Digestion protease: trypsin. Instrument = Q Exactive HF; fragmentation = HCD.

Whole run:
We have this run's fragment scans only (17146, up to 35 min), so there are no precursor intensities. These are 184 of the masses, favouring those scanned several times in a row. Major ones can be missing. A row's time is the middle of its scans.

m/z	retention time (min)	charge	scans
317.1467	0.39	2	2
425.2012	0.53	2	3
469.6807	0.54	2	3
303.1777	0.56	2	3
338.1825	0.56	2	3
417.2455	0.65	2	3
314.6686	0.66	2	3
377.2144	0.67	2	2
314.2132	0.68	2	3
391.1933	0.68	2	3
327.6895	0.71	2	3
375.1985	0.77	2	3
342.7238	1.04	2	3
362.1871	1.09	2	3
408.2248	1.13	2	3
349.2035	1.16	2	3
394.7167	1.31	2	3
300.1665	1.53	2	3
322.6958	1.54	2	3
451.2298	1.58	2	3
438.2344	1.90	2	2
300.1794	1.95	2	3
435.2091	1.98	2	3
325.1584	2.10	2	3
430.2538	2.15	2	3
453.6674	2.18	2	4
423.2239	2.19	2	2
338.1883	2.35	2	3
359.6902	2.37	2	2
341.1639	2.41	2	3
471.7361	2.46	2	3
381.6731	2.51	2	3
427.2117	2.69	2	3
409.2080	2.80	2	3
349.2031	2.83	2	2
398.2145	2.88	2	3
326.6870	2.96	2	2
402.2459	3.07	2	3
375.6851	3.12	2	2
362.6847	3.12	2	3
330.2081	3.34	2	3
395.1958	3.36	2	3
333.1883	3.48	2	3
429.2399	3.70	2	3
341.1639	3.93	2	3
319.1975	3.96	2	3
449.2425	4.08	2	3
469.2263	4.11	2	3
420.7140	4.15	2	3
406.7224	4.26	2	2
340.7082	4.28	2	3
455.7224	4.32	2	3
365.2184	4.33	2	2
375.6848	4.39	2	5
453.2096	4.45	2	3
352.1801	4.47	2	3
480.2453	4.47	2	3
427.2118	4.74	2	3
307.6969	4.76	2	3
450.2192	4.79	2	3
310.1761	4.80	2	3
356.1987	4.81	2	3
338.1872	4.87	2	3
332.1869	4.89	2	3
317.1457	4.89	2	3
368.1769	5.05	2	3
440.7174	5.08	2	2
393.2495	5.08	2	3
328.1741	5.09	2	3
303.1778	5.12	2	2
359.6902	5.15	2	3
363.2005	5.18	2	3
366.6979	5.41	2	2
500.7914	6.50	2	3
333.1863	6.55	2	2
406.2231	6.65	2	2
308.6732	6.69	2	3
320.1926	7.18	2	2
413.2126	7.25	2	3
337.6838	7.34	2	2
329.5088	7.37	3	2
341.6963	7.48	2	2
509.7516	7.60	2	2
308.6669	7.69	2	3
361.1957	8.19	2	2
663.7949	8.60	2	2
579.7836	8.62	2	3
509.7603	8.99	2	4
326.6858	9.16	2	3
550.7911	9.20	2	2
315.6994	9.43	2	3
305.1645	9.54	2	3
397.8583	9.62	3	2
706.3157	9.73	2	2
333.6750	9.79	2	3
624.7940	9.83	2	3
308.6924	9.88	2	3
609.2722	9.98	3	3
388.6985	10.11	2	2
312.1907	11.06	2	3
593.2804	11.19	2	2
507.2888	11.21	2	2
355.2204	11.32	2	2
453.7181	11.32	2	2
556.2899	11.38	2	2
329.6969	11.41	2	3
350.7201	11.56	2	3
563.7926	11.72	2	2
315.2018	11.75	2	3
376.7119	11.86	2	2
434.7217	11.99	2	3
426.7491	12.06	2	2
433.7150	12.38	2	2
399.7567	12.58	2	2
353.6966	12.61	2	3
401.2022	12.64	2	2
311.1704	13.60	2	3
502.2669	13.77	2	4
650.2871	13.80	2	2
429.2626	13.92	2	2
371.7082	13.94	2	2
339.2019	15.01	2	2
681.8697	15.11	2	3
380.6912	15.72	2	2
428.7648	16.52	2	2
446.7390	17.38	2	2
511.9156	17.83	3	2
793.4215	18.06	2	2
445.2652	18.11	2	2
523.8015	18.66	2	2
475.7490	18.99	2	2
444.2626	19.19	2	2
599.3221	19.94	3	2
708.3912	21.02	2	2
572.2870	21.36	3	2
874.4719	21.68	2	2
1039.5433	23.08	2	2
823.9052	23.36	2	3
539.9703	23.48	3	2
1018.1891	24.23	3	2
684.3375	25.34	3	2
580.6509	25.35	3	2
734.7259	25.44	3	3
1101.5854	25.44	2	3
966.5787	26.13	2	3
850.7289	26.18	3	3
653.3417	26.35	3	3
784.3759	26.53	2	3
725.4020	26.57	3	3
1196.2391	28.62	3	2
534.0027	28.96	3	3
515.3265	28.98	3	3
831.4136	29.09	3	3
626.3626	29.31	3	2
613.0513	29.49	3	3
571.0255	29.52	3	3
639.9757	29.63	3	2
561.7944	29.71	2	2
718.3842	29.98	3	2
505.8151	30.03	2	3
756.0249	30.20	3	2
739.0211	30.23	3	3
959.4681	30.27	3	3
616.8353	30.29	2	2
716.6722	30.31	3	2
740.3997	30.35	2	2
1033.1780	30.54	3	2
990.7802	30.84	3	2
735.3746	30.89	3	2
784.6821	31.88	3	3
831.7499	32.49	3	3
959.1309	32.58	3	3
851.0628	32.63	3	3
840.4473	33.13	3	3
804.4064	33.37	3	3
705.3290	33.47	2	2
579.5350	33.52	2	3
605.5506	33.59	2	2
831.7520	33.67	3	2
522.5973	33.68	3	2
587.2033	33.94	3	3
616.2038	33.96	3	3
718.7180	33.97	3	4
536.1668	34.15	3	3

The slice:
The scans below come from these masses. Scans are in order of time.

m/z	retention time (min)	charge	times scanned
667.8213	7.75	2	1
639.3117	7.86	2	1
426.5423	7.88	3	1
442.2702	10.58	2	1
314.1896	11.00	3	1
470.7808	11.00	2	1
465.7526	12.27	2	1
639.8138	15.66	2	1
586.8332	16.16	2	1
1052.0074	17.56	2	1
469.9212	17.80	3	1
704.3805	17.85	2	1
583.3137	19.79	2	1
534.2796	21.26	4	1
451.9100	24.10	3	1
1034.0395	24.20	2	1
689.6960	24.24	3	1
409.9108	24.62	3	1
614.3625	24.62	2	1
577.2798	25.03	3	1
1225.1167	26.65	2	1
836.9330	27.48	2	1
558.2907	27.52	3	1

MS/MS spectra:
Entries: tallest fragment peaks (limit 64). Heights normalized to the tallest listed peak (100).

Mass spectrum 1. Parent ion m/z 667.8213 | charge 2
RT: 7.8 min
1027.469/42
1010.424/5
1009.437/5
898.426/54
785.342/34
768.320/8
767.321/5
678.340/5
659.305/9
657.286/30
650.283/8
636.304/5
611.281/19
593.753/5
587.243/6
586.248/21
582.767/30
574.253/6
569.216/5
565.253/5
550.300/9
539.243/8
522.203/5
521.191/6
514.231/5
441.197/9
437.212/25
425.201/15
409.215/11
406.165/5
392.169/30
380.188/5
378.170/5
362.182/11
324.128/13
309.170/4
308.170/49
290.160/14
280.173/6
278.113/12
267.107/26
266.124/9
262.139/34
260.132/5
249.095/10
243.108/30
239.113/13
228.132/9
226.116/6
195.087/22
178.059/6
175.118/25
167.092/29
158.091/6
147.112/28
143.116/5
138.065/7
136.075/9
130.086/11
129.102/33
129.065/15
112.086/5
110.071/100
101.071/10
Assignments: y1 at 175.118, y3 at 392.169, y4 at 586.248, y5 at 657.286, y6 at 785.342, y7 at 898.426, y8 at 1027.469, y9²⁺ at 582.767, y10²⁺ at 611.281, b3 at 308.170, b4 at 437.212, b5 at 550.300, y1-NH3 at 158.091, y4-NH3 at 569.216, y6-NH3 at 768.320, y9-NH3²⁺ at 574.253, b3-H2O at 290.160, a2 at 143.116, a3 at 280.173, a4 at 409.215, p-NH3²⁺ at 659.305, int(GH-CO) at 167.092, int(GH) at 195.087, int(HE-CO) at 239.113, int(HE-H2O) at 249.095, int(AH[Carbamidomethyl]) at 266.124, int(HE) at 267.107, int(GHE) at 324.128, int(HEL-H2O) at 362.182, int(HEL) at 380.188, imm(Q) at 101.071, imm(H) at 110.071, imm(R-NH3) at 112.086
Suggested sequence: LGHELQAH[Carbamidomethyl]GC[Carbamidomethyl]R (90%)

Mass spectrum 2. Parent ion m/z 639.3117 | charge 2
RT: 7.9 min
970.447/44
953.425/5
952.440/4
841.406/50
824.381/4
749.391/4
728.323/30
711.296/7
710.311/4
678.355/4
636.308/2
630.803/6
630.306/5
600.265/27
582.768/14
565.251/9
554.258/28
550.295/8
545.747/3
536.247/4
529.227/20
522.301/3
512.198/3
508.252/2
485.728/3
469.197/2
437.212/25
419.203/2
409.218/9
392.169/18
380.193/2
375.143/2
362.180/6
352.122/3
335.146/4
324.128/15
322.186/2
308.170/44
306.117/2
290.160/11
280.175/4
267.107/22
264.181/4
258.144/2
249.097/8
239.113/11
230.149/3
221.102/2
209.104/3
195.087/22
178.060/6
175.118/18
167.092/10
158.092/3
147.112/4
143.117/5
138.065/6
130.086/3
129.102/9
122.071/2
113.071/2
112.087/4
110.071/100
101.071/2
Compared with scan 1, the neutral mass is about 57.02 Da lighter. Shared peaks include that scan's b3, b4, b5, y1 and y3. Moved by the same mass: that scan's y4 to 529.227, y5 to 600.265, y6 to 728.323, y7 to 841.406, y8 to 970.447.
Assignments: y1 at 175.118, y2 at 335.146, y3 at 392.169, y4 at 529.227, y5 at 600.265, y6 at 728.323, y7 at 841.406, y8 at 970.447, y8²⁺ at 485.728, y9²⁺ at 554.258, y10²⁺ at 582.768, b3 at 308.170, b4 at 437.212, b5 at 550.295, b6 at 678.355, b7 at 749.391, y1-NH3 at 158.092, y3-NH3 at 375.143, y4-NH3 at 512.198, y6-NH3 at 711.296, y7-NH3 at 824.381, y8-H2O at 952.440, y8-NH3 at 953.425, y9-NH3²⁺ at 545.747, b3-H2O at 290.160, b4-H2O at 419.203, a2 at 143.117, a3 at 280.175, a4 at 409.218, a5 at 522.301, p-H2O²⁺ at 630.306, int(GH-CO) at 167.092, int(GH) at 195.087, int(AH) at 209.104, int(HE-CO) at 239.113, int(HE-H2O) at 249.097, int(HE) at 267.107, int(GHE-H2O) at 306.117, int(GHE) at 324.128, int(HEL-H2O) at 362.180, int(HEL) at 380.193, int(HELQ) at 508.252, imm(Q) at 101.071, imm(H) at 110.071, imm(R-NH3) at 112.087, p-H2O²⁺+i at 630.803
Suggested sequence: LGHELQAHGC[Carbamidomethyl]R (99%)

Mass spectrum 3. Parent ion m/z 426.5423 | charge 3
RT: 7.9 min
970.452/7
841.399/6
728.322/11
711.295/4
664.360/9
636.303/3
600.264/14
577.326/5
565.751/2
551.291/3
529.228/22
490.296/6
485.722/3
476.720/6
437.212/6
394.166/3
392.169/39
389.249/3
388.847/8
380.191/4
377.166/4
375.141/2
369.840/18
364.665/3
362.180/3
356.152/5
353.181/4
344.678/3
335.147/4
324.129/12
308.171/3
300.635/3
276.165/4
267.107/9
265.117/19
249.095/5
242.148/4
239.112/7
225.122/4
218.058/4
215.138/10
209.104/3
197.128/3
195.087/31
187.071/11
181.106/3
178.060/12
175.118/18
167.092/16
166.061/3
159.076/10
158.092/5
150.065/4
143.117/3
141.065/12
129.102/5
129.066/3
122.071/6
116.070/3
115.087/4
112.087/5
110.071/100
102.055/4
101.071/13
The same neutral mass as scan 2, in a different charge state and at about the same time. Recurring here: scan 2's y2, y3, y4, y5, y6, y7, y8 and y8²⁺.
Assignments: y1 at 175.118, y2 at 335.147, y3 at 392.169, y4 at 529.228, y4²⁺ at 265.117, y5 at 600.264, y5²⁺ at 300.635, y6 at 728.322, y6²⁺ at 364.665, y7 at 841.399, y8 at 970.452, y8²⁺ at 485.722, y9³⁺ at 369.840, y10³⁺ at 388.847, b3 at 308.171, b4 at 437.212, y1-NH3 at 158.092, y3-NH3 at 375.141, y6-NH3 at 711.295, y6-NH3²⁺ at 356.152, y8-H2O²⁺ at 476.720, a2 at 143.117, int(GH-CO) at 167.092, int(AH-CO) at 181.106, int(GH) at 195.087, int(AH) at 209.104, int(GC[Carbamidomethyl]) at 218.058, int(HE-CO) at 239.112, int(LQ) at 242.148, int(HE-H2O) at 249.095, int(HE) at 267.107, int(GHE) at 324.129, int(HEL-H2O) at 362.180, int(HEL) at 380.191, imm(Q) at 101.071, imm(E) at 102.055, imm(H) at 110.071, imm(R-NH3) at 112.087
Suggested sequence: LGHELQAHGC[Carbamidomethyl]R (99%)

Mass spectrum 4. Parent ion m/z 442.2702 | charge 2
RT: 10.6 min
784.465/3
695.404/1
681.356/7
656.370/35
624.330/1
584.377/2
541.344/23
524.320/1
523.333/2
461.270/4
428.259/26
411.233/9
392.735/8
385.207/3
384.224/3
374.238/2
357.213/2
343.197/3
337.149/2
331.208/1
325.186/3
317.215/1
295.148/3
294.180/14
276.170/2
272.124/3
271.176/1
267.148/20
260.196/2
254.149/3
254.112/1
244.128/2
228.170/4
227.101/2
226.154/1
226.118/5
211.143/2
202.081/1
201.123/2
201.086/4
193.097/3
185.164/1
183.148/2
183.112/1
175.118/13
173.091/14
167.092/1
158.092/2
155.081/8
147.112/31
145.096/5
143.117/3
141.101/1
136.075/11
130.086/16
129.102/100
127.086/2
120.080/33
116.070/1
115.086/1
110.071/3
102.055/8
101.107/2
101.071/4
Assignments: y1 at 175.118, y3 at 331.208, y4 at 428.259, y5 at 541.344, y5²⁺ at 271.176, y6 at 656.370, y7 at 784.465, y7²⁺ at 392.735, b2 at 228.170, b3 at 343.197, y1-NH3 at 158.092, y4-NH3 at 411.233, y5-NH3 at 524.320, y7-NH3²⁺ at 384.224, b2-NH3 at 211.143, b3-H2O at 325.186, int(PGV) at 254.149, int(KDL) at 357.213, imm(K) at 101.107
Suggested sequence: VKDLPGVR (99%)

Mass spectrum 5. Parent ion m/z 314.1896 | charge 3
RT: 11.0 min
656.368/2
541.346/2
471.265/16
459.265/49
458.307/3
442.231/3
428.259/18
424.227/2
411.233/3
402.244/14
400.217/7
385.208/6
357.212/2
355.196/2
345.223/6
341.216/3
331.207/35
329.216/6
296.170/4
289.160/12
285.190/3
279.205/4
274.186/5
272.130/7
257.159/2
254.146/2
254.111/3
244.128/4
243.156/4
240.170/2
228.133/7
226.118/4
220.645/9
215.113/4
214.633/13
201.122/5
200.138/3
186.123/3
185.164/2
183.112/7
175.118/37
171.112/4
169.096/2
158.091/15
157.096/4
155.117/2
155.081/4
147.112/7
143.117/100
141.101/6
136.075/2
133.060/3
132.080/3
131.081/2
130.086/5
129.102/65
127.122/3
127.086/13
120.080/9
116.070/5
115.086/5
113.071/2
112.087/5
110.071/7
Compared with scan 4, this peptide measures about 57.02 Da heavier. Recurring here: scan 4's y1, y3, y4, y5 and y6. Moved by the same mass: that scan's b2 to 285.190, b3 to 400.217.
Assignments: y1 at 175.118, y2 at 274.186, y3 at 331.207, y4 at 428.259, y4²⁺ at 214.633, y5 at 541.346, y6 at 656.368, b1 at 157.096, b2 at 285.190, b3 at 400.217, y1-NH3 at 158.091, y4-NH3 at 411.233, a1 at 129.102, int(PGV) at 254.146, int(KDL) at 357.212, imm(R-NH3) at 112.087
Suggested sequence: [Carbamidomethyl]-VKDLPGVR (90%)

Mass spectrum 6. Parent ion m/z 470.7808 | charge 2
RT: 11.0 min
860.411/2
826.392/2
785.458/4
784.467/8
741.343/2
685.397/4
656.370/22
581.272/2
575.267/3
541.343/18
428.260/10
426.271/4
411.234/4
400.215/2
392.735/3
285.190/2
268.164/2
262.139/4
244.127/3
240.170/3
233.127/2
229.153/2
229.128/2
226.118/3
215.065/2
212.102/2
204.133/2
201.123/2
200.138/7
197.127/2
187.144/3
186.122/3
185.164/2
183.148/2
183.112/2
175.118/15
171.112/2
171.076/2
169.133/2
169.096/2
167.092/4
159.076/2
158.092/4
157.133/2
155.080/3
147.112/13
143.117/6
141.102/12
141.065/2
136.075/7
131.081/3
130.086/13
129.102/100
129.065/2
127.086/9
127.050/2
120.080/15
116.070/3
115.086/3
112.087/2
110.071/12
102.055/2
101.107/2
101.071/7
The same neutral mass as scan 5, at another charge and at about the same time. Recurring here: that scan's b2, b3, y1, y4, y5 and y6.
Assignments: y1 at 175.118, y4 at 428.260, y5 at 541.343, y6 at 656.370, y7 at 784.467, y7²⁺ at 392.735, b2 at 285.190, b3 at 400.215, y1-NH3 at 158.092, y4-NH3 at 411.234, b2-NH3 at 268.164, a1 at 129.102, int(PG-CO) at 127.086, int(PG) at 155.080, int(KD) at 244.127, imm(K) at 101.107, imm(R-NH3) at 112.087
Suggested sequence: [Carbamidomethyl]-VKDLPGVR (90%)

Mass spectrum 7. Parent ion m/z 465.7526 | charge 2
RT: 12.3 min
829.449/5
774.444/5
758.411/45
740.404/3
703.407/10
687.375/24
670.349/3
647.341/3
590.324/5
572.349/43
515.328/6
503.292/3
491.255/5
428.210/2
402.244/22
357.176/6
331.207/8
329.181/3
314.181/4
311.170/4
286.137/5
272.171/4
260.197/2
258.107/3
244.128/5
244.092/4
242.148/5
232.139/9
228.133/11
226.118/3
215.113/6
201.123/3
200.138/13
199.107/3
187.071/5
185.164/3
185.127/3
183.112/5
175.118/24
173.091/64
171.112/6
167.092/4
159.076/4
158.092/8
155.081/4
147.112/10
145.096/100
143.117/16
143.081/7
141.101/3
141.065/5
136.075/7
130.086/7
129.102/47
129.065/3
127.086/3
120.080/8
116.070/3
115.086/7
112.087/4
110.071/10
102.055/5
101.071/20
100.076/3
Assignments: y1 at 175.118, y2 at 232.139, y3 at 331.207, y4 at 402.244, y5 at 515.328, y6 at 572.349, y7 at 687.375, y8 at 758.411, y9 at 829.449, b2 at 173.091, b3 at 244.128, y1-NH3 at 158.092, y2-NH3 at 215.113, y3-NH3 at 314.181, y7-NH3 at 670.349, y8-H2O at 740.404, b2-H2O at 155.081, b3-H2O at 226.118, a2 at 145.096, int(AA-CO) at 115.086, int(AA) at 143.081, int(GL-CO) at 143.117, int(AD-CO) at 159.076, int(GL) at 171.112, int(LA) at 185.127, int(AD) at 187.071, int(AVG) at 228.133, int(GLA) at 242.148, int(ADG) at 244.092, int(AAD) at 258.107, int(DGL) at 286.137, int(ADGL) at 357.176, imm(R-NH3) at 112.087
Suggested sequence: TAADGLAVGR (99%)

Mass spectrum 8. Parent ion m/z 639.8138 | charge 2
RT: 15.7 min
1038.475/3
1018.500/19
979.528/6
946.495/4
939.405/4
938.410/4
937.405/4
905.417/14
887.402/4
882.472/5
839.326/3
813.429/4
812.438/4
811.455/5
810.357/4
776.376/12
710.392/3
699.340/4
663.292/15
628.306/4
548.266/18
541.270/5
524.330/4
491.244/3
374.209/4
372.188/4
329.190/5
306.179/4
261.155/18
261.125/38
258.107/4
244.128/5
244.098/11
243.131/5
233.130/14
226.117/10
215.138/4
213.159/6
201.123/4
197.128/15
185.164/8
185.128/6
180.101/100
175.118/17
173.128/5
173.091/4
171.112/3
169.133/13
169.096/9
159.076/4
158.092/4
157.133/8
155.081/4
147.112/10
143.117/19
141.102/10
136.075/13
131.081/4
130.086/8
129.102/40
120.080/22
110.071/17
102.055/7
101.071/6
Assignments: y1 at 147.112, y2 at 261.155, y4 at 491.244, y5 at 548.266, y6 at 663.292, y7 at 776.376, y8 at 905.417, y9 at 1018.500, b2 at 261.125, b3 at 374.209, y1-H2O at 129.102, y1-NH3 at 130.086, y2-NH3 at 244.128, y3-H2O at 372.188, y8-H2O at 887.402, b2-CH4SO at 197.128, a2 at 233.130, imm(E) at 102.055
Suggested sequence: IM[Oxidation]IELDGTENK (99%)

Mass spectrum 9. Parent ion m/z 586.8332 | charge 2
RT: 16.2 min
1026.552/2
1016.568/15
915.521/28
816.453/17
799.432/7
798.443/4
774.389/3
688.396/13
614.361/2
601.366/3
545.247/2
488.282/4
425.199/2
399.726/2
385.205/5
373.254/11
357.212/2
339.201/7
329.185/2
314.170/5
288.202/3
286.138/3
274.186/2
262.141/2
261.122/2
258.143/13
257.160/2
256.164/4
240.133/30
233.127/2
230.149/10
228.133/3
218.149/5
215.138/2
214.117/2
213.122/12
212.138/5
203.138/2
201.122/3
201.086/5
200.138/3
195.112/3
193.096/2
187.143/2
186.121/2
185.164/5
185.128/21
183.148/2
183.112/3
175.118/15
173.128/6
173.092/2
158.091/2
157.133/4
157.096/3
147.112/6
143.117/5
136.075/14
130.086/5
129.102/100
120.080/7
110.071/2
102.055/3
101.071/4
Assignments: y1 at 175.118, y2 at 274.186, y3 at 373.254, y4 at 488.282, y5 at 601.366, y6 at 688.396, y7 at 816.453, y8 at 915.521, y9 at 1016.568, b1 at 157.096, b2 at 258.143, b3 at 357.212, y1-NH3 at 158.091, y2-NH3 at 257.160, y7-H2O at 798.443, y7-NH3 at 799.432, y7-H2O²⁺ at 399.726, b2-H2O at 240.133, b3-H2O at 339.201, a1 at 129.102, a2 at 230.149, int(TV-CO) at 173.128, int(TV-H2O) at 183.112, int(VQ-CO) at 200.138, int(TV) at 201.122, int(VQ) at 228.133, int(DVV) at 314.170, imm(Q) at 101.071
Suggested sequence: [Carbamidomethyl]-VTVQSLDVVR (85%)

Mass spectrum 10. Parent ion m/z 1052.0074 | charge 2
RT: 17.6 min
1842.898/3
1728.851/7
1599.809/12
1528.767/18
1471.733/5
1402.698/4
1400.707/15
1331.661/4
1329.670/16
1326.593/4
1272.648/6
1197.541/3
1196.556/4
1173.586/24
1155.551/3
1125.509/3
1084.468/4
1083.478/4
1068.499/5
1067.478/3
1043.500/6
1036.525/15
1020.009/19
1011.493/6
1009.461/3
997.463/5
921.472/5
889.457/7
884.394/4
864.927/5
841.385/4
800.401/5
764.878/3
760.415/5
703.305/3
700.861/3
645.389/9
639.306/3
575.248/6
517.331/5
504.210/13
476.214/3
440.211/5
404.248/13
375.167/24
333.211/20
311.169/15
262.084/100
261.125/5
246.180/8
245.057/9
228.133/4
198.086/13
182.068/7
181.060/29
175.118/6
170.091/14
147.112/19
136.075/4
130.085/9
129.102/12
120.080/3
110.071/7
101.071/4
Assignments: y1 at 147.112, y2 at 246.180, y3 at 333.211, y4 at 404.248, y5 at 517.331, y6 at 645.389, y7 at 760.415, y8 at 889.457, y9 at 1036.525, y10 at 1173.586, y11 at 1272.648, y12 at 1329.670, y13 at 1400.707, y13²⁺ at 700.861, y14 at 1471.733, y15 at 1528.767, y16 at 1599.809, y16²⁺ at 800.401, y17 at 1728.851, y17²⁺ at 864.927, y18²⁺ at 921.472, b2 at 262.084, b3 at 375.167, b4 at 504.210, b5 at 575.248, b7 at 703.305, y1-H2O at 129.102, y1-NH3 at 130.085, b2-CH4SO at 198.086, b2-NH3 at 245.057, b3-CH4SO at 311.169, b4-CH4SO at 440.211, b7-CH4SO at 639.306, b16-H2O²⁺ at 841.385, a4 at 476.214, p-CH4SO²⁺ at 1020.009, p-NH3²⁺ at 1043.500, int(AGV) at 228.133, int(M[Oxidation]I) at 261.125, imm(Q) at 101.071, imm(H) at 110.071, imm(F) at 120.080
Suggested sequence: NM[Oxidation]IEAGAAGVHFEDQLASVK (99%)

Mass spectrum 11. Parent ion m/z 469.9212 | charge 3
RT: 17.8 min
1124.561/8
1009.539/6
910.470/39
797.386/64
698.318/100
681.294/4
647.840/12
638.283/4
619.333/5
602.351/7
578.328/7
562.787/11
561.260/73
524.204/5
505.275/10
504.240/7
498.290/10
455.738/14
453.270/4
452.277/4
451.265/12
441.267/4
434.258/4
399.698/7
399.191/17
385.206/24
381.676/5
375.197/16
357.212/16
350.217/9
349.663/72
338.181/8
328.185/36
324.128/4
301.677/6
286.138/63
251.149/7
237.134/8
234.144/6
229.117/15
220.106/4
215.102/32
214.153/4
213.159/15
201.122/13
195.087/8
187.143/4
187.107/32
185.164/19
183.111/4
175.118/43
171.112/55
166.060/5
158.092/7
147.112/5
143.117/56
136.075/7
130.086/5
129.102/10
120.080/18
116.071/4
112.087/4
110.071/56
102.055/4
Assignments: y1 at 175.118, y3 at 375.197, y4 at 504.240, y5 at 561.260, y6 at 698.318, y6²⁺ at 349.663, y7 at 797.386, y8 at 910.470, y8²⁺ at 455.738, y9 at 1009.539, y9²⁺ at 505.275, y10 at 1124.561, y10²⁺ at 562.787, y11²⁺ at 619.333, y12²⁺ at 647.840, b2 at 171.112, b5 at 498.290, y1-NH3 at 158.092, y6-NH3 at 681.294, a2 at 143.117, int(VL-CO) at 185.164, int(DV-CO) at 187.107, int(HG) at 195.087, int(LD-CO) at 201.122, int(VL) at 213.159, int(DV) at 215.102, int(LD) at 229.117, int(VH) at 237.134, int(GLD) at 286.138, int(HGE) at 324.128, int(LDV) at 328.185, int(LVH) at 350.217, int(GLDV) at 385.206, int(LDVL) at 441.267, imm(E) at 102.055, imm(H) at 110.071, imm(R-NH3) at 112.087
Suggested sequence: LGLDVLVHGEAER (99%)

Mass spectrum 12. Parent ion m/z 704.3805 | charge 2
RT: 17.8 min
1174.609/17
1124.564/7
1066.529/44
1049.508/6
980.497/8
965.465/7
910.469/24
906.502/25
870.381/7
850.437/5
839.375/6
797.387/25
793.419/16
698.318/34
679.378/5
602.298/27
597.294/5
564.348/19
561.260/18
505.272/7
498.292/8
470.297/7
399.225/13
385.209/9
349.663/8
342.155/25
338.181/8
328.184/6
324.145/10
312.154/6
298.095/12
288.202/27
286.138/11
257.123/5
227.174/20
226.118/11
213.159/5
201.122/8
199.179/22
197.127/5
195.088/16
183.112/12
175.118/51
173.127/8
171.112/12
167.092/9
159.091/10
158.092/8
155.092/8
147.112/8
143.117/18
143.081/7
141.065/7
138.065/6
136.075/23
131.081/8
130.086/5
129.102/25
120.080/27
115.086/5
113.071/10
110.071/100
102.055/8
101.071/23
The same neutral mass as scan 11, in a different charge state and at about the same time. The peaks in common include scan 11's y1, y5, y6, y6²⁺, y7, y8, y9²⁺ and y10.
Assignments: y1 at 175.118, y5 at 561.260, y6 at 698.318, y6²⁺ at 349.663, y7 at 797.387, y8 at 910.469, y9²⁺ at 505.272, y10 at 1124.564, b2 at 171.112, b4 at 399.225, b5 at 498.292, y1-NH3 at 158.092, a2 at 143.117, a5 at 470.297, int(GLD) at 286.138, int(LDV) at 328.184, int(GLDV) at 385.209, imm(E) at 102.055, imm(H) at 110.071
Suggested sequence: LGLDVLVHGEAER (99%)

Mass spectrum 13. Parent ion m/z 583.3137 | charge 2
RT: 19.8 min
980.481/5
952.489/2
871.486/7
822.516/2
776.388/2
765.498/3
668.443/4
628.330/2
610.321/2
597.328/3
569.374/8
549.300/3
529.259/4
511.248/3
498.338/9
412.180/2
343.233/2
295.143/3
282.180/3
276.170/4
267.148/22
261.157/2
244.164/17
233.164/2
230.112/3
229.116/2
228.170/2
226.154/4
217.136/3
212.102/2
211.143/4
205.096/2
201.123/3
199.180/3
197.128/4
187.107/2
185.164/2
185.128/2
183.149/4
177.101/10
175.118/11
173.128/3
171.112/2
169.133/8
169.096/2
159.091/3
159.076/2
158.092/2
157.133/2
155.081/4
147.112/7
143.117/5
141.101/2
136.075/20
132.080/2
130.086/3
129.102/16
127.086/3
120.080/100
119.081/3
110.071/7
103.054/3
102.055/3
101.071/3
Assignments: y1 at 147.112, y2 at 244.164, y3 at 343.233, y9 at 871.486, b2 at 295.143, y1-H2O at 129.102, y1-NH3 at 130.086, y2-H2O at 226.154, a2 at 267.148, int(VS-H2O) at 169.096, int(VP-CO) at 169.133, int(SL-CO) at 173.128, int(FG-CO) at 177.101, int(VS) at 187.107, int(VP) at 197.128, int(SL) at 201.123, int(FG) at 205.096, imm(F) at 120.080
Suggested sequence: FFGGDVSLVPK (90%)

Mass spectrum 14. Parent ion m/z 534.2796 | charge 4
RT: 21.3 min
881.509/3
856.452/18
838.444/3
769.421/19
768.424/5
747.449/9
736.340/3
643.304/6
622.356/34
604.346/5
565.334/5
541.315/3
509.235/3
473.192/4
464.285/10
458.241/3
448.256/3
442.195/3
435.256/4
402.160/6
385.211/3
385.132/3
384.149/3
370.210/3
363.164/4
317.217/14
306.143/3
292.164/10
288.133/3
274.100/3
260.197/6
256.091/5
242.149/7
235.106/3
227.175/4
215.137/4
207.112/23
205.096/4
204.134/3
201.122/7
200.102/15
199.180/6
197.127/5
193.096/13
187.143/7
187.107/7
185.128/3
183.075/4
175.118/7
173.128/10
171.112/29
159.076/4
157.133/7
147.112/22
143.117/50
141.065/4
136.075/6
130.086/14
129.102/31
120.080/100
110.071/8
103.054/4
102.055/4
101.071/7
Assignments: y1 at 147.112, y2 at 260.197, y3²⁺ at 187.143, y6 at 768.424, y7 at 881.509, y9²⁺ at 541.315, b6 at 736.340, b7²⁺ at 442.195, y1-H2O at 129.102, y1-NH3 at 130.086, y5-NH3 at 622.356, int(IEHE) at 509.235, imm(Q) at 101.071, imm(E) at 102.055, imm(H) at 110.071, imm(F) at 120.080
Suggested sequence: KAM[Oxidation]FQNM[Oxidation]AVSLIEHELIK (90%)
Probably mixed in: GLAQGTDVSFGTFGLK (3+), giving b2 at 171.112, b3 at 242.149, y3 at 317.217, b4 at 370.210, y4 at 464.285, y5 at 565.334, b7 at 643.304, y7 at 769.421, y8 at 856.452

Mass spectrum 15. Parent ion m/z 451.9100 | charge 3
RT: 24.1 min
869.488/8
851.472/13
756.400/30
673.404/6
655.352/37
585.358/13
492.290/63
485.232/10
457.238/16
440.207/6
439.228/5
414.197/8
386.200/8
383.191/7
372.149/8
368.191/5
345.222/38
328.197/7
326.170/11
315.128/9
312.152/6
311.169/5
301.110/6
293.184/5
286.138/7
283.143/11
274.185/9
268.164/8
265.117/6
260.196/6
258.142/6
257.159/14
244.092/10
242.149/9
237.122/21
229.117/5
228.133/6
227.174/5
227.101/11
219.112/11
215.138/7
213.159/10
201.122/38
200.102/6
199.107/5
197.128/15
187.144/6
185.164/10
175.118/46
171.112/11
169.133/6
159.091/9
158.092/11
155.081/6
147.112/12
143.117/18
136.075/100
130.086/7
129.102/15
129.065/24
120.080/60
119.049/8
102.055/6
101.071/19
Assignments: y1 at 175.118, y2 at 274.185, y3 at 345.222, y4 at 492.290, y5 at 655.352, y6 at 756.400, y7 at 869.488, b2 at 129.065, b3 at 200.102, b4 at 315.128, b5 at 372.149, b6 at 485.232, y1-NH3 at 158.092, y2-NH3 at 257.159, y3-NH3 at 328.197, y7-H2O at 851.472, a2 at 101.071, a6 at 457.238, int(GI-CO) at 143.117, int(GI) at 171.112, int(LT-CO) at 187.144, int(LT-H2O) at 197.128, int(LT) at 215.138, int(FA) at 219.112, int(IL) at 227.174, int(TY-CO) at 237.122, int(GAD) at 244.092, int(TY) at 265.117, int(DGI) at 286.138, int(GADG) at 301.110, imm(F) at 120.080, imm(Y) at 136.075
Suggested sequence: AGADGILTYFAVR (99%)

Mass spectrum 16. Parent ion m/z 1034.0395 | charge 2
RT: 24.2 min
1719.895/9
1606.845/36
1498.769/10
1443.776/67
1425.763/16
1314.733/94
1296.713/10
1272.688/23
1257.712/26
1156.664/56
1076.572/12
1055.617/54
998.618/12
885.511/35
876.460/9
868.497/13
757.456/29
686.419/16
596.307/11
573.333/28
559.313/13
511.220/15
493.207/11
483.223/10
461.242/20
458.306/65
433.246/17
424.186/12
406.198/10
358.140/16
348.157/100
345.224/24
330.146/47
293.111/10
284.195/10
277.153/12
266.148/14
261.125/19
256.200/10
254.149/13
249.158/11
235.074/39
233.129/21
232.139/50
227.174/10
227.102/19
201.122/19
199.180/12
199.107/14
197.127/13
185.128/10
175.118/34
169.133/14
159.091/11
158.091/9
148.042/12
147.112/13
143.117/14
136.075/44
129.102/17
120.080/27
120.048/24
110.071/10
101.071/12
Assignments: y1 at 175.118, y2 at 232.139, y3 at 345.224, y4 at 458.306, y5 at 573.333, y6 at 686.419, y7 at 757.456, y8 at 885.511, y10 at 1055.617, y11 at 1156.664, y12 at 1257.712, y13 at 1314.733, y14 at 1443.776, y15 at 1606.845, b2 at 201.122, b3 at 348.157, b4 at 461.242, y1-NH3 at 158.091, y13-H2O at 1296.713, y14-H2O at 1425.763, b3-H2O at 330.146, a4 at 433.246, int(AL) at 185.128, int(LL-CO) at 199.180, int(LL) at 227.174, int(M[Oxidation]L-CO) at 233.129, int(SM[Oxidation]) at 235.074, int(LY-CO) at 249.158, int(M[Oxidation]L) at 261.125, int(LY) at 277.153, int(LLG) at 284.195, int(YE) at 293.111, int(LYE) at 406.198, int(M[Oxidation]LY) at 424.186, int(SM[Oxidation]LY) at 511.220, imm(Q) at 101.071, imm(Y) at 136.075
Suggested sequence: ISM[Oxidation]LYEGTTGIQALDLLGR (99%)

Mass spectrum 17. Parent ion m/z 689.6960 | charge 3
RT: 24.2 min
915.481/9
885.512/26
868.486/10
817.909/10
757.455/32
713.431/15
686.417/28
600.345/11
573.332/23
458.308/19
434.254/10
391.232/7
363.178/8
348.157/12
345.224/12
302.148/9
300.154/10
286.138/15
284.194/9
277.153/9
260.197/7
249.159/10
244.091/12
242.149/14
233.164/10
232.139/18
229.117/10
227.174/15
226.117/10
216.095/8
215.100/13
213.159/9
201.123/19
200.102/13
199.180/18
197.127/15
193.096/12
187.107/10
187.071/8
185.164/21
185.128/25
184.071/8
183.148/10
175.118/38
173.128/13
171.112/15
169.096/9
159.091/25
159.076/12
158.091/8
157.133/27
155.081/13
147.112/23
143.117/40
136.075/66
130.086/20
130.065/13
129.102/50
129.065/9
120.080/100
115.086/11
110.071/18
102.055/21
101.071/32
The same neutral mass as scan 16, in a different charge state and at about the same time. Recurring here: scan 16's y1, y2, y3, y4, y5, y6, y7 and y8.
Assignments: y1 at 175.118, y2 at 232.139, y3 at 345.224, y4 at 458.308, y5 at 573.332, y6 at 686.417, y7 at 757.455, y8 at 885.512, b2 at 201.123, b3 at 348.157, y1-NH3 at 158.091, y8-NH3 at 868.486, y8-H2O²⁺ at 434.254, a2 at 173.128, int(LLG) at 284.194, int(ALD) at 300.154, imm(Q) at 101.071, imm(E) at 102.055, imm(Y) at 136.075
Suggested sequence: ISM[Oxidation]LYEGTTGIQALDLLGR (99%)

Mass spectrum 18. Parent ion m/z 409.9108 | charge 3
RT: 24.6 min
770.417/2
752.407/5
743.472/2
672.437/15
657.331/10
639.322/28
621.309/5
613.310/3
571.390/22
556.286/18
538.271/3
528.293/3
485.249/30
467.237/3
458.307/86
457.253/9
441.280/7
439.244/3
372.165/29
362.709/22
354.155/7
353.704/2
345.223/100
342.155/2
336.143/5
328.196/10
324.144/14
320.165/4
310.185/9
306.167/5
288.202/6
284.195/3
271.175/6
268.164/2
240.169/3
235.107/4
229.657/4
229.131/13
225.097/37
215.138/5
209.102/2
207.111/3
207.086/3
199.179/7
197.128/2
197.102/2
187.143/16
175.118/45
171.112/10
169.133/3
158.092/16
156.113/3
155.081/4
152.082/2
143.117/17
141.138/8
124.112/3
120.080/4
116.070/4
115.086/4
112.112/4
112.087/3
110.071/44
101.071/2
Assignments: y1 at 175.118, y2 at 288.202, y3 at 345.223, y4 at 458.307, y4²⁺ at 229.657, y5 at 571.390, y6 at 672.437, y7 at 743.472, b2 at 225.097, b3 at 372.165, b4 at 485.249, b5 at 556.286, b6 at 657.331, b7 at 770.417, y1-NH3 at 158.092, y2-NH3 at 271.175, y3-NH3 at 328.196, y4-NH3 at 441.280, b2-H2O at 207.086, b3-H2O at 354.155, b4-H2O at 467.237, b5-H2O at 538.271, b6-H2O at 639.322, b6-H2O²⁺ at 320.165, b7-H2O at 752.407, a2 at 197.102, a4 at 457.253, a5 at 528.293, int(LG-CO) at 143.117, int(LG) at 171.112, int(TL-CO) at 187.143, int(TL-H2O) at 197.128, int(SF-CO) at 207.111, int(TL) at 215.138, int(SF) at 235.107, int(LLG) at 284.195, imm(H) at 110.071, imm(R-NH3) at 112.087, imm(F) at 120.080
Suggested sequence: HSFIATLLGIR (99%)

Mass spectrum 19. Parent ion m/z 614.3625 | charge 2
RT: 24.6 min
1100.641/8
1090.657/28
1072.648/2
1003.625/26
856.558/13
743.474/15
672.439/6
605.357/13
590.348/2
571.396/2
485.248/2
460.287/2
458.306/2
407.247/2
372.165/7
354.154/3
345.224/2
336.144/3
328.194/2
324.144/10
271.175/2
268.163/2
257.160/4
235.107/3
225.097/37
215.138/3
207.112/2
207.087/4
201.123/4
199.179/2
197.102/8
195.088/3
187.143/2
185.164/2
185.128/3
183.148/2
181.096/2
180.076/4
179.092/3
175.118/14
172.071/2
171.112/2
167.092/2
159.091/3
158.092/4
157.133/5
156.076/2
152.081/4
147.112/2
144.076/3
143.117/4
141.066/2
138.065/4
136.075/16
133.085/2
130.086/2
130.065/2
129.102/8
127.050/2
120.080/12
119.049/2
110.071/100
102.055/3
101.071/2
Same neutral mass as scan 18, at another charge and at about the same time. Shared peaks include scan 18's b3, b4, y1, y3, y4, y5, y6 and y7.
Assignments: y1 at 175.118, y3 at 345.224, y4 at 458.306, y5 at 571.396, y6 at 672.439, y7 at 743.474, y8 at 856.558, y9 at 1003.625, y10 at 1090.657, b2 at 225.097, b3 at 372.165, b4 at 485.248, y1-NH3 at 158.092, y2-NH3 at 271.175, y3-NH3 at 328.194, y10-H2O at 1072.648, b2-H2O at 207.087, b3-H2O at 354.154, a2 at 197.102, p-H2O²⁺ at 605.357, int(LG-CO) at 143.117, int(IA-CO) at 157.133, int(LG) at 171.112, int(IA) at 185.128, int(TL-CO) at 187.143, int(SF-CO) at 207.112, int(TL) at 215.138, int(SF) at 235.107, imm(H) at 110.071, imm(F) at 120.080
Suggested sequence: HSFIATLLGIR (99%)

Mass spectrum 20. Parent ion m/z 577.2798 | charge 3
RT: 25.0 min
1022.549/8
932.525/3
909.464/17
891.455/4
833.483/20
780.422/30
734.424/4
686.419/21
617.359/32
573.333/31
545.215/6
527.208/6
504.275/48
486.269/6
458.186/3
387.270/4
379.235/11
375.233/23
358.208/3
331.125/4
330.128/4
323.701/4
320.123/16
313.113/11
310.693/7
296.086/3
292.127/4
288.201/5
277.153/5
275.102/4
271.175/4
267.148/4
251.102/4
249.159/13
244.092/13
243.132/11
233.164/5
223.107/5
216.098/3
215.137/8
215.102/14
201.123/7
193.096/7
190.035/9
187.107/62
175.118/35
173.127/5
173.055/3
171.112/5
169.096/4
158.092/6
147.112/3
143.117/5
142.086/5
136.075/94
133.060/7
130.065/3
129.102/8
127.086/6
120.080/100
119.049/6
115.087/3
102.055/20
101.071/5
Assignments: y1 at 175.118, y2 at 288.201, y3 at 375.233, y4 at 504.275, y5 at 617.359, y6 at 780.422, y7 at 909.464, y8 at 1022.549, b2 at 215.102, b3 at 330.128, b4 at 458.186, b5 at 545.215, y1-NH3 at 158.092, y2-NH3 at 271.175, y3-NH3 at 358.208, y4-H2O at 486.269, y7-H2O at 891.455, b5-H2O at 527.208, a2 at 187.107, int(SL-CO) at 173.127, int(SL) at 201.123, int(LE-CO) at 215.137, int(QS) at 216.098, int(SY-CO) at 223.107, int(LE) at 243.132, int(DQ) at 244.092, int(YL-CO) at 249.159, int(SY) at 251.102, int(YL) at 277.153, int(DQS-H2O) at 313.113, int(DQS) at 331.125, imm(Q) at 101.071, imm(E) at 102.055, imm(Y) at 136.075
Suggested sequence: DVDQSYLEYLESLR (99%)

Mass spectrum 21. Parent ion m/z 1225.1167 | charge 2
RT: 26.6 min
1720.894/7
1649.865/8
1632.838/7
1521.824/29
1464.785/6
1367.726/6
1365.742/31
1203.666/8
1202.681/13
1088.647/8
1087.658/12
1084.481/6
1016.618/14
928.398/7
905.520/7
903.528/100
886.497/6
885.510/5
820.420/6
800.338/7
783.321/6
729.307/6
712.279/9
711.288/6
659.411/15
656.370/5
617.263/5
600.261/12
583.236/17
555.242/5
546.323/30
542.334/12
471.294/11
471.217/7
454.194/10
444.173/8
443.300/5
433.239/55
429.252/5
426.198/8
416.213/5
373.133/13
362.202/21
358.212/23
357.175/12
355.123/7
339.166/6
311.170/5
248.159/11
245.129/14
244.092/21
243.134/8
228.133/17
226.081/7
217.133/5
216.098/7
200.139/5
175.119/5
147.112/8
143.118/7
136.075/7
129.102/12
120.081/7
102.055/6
Assignments: y1 at 147.112, y2 at 248.159, y3 at 362.202, y4 at 433.239, y5 at 546.323, y6 at 659.411, y8 at 903.528, y9 at 1016.618, y10 at 1087.658, y11 at 1202.681, y12 at 1365.742, y13 at 1464.785, y14 at 1521.824, y15 at 1649.865, b3 at 228.133, b4 at 357.175, b5 at 471.217, b6 at 600.261, b7 at 729.307, b8 at 800.338, b9 at 928.398, b11 at 1084.481, y1-H2O at 129.102, y4-NH3 at 416.213, y8-H2O at 885.510, y8-NH3 at 886.497, y15-NH3 at 1632.838, b4-H2O at 339.166, b5-NH3 at 454.194, b6-NH3 at 583.236, b7-H2O at 711.288, b7-NH3 at 712.279, b8-NH3 at 783.321, a3 at 200.139, int(NT) at 216.098, int(PF-CO) at 217.133, int(EN-H2O) at 226.081, int(LE) at 243.134, int(EN) at 244.092, int(PF) at 245.129, int(ENE-H2O) at 355.123, int(LPF) at 358.212, int(ENE) at 373.133, int(NEEA) at 444.173, int(LPFL) at 471.294, int(PFLIA) at 542.334, int(PFLIAN) at 656.370, imm(E) at 102.055, imm(F) at 120.081, imm(Y) at 136.075
Suggested sequence: GGLENEEAQGVYDALPFLIANTK (99%)

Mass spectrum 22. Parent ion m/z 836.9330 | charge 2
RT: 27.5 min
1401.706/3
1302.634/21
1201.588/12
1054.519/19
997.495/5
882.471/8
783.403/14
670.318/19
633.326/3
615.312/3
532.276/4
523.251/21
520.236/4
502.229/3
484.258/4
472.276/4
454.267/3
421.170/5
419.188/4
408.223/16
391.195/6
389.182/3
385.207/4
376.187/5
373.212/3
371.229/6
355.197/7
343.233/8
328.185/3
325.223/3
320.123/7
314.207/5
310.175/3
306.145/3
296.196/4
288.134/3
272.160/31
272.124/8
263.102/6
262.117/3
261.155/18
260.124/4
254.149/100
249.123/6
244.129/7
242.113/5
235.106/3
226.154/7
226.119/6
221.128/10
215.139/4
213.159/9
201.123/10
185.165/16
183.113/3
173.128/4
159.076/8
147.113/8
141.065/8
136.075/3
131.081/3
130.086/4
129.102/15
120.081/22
Assignments: y1 at 147.113, y2 at 261.155, y3 at 408.223, y4 at 523.251, y5 at 670.318, y6 at 783.403, y7 at 882.471, y8 at 997.495, y9 at 1054.519, y10 at 1201.588, y11 at 1302.634, y12 at 1401.706, b2 at 159.076, b3 at 272.160, b4 at 371.229, b5 at 472.276, y1-H2O at 129.102, y1-NH3 at 130.086, y2-NH3 at 244.129, y3-NH3 at 391.195, b2-H2O at 141.065, b3-H2O at 254.149, b5-H2O at 454.267, a2 at 131.081, a4 at 343.233, int(VT-CO) at 173.128, int(VT-H2O) at 183.113, int(LV-CO) at 185.165, int(VT) at 201.123, int(LV) at 213.159, int(TL) at 215.139, int(TF-CO) at 221.128, int(FD-CO) at 235.106, int(TF) at 249.123, int(FN) at 262.117, int(FD) at 263.102, int(GDV) at 272.124, int(TFG-H2O) at 288.134, int(TLV-H2O) at 296.196, int(TFG) at 306.145, int(TLV) at 314.207, int(FGD) at 320.123, int(DVL) at 328.185, int(LFD) at 376.187, int(GDVL) at 385.207, int(TFGD) at 421.170, imm(F) at 120.081
Suggested sequence: GTLVTFGDVLFDFNK (99%)

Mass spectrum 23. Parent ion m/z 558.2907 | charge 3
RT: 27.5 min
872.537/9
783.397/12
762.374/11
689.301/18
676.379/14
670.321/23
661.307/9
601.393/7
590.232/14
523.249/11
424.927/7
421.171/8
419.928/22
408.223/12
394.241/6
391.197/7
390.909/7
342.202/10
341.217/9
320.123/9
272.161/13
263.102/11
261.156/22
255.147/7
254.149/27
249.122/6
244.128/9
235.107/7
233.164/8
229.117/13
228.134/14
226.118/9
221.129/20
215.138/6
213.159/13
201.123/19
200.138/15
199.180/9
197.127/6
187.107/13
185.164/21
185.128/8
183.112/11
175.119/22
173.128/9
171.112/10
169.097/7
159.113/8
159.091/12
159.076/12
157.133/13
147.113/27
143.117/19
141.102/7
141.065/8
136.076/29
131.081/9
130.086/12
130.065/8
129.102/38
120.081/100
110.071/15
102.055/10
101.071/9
The same neutral mass as scan 22, at another charge and at about the same time. Recurring here: scan 22's b2, b3, y1, y2, y3, y4, y5 and y6.
Assignments: y1 at 147.113, y2 at 261.156, y2²⁺ at 131.081, y3 at 408.223, y4 at 523.249, y5 at 670.321, y6 at 783.397, b2 at 159.076, b3 at 272.161, y1-H2O at 129.102, y1-NH3 at 130.086, y2-NH3 at 244.128, y3-NH3 at 391.197, b2-H2O at 141.065, b3-H2O at 254.149, int(FGD) at 320.123, int(TFGD) at 421.171, imm(F) at 120.081
Suggested sequence: GTLVTFGDVLFDFNK (99%)

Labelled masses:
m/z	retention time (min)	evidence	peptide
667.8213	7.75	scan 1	LGHELQAH[Carbamidomethyl]GC[Carbamidomethyl]R
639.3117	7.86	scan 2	LGHELQAHGC[Carbamidomethyl]R
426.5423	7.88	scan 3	LGHELQAHGC[Carbamidomethyl]R
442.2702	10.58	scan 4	VKDLPGVR
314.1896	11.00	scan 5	[Carbamidomethyl]-VKDLPGVR
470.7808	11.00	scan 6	[Carbamidomethyl]-VKDLPGVR
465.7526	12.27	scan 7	TAADGLAVGR
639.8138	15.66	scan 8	IM[Oxidation]IELDGTENK
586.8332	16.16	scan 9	[Carbamidomethyl]-VTVQSLDVVR
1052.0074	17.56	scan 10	NM[Oxidation]IEAGAAGVHFEDQLASVK
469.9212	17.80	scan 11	LGLDVLVHGEAER
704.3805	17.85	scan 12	LGLDVLVHGEAER
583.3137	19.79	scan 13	FFGGDVSLVPK
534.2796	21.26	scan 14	KAM[Oxidation]FQNM[Oxidation]AVSLIEHELIK
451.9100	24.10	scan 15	AGADGILTYFAVR
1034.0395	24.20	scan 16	ISM[Oxidation]LYEGTTGIQALDLLGR
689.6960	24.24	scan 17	ISM[Oxidation]LYEGTTGIQALDLLGR
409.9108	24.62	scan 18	HSFIATLLGIR
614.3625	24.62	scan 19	HSFIATLLGIR
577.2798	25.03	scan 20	DVDQSYLEYLESLR
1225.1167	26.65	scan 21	GGLENEEAQGVYDALPFLIANTK
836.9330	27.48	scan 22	GTLVTFGDVLFDFNK
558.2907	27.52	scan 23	GTLVTFGDVLFDFNK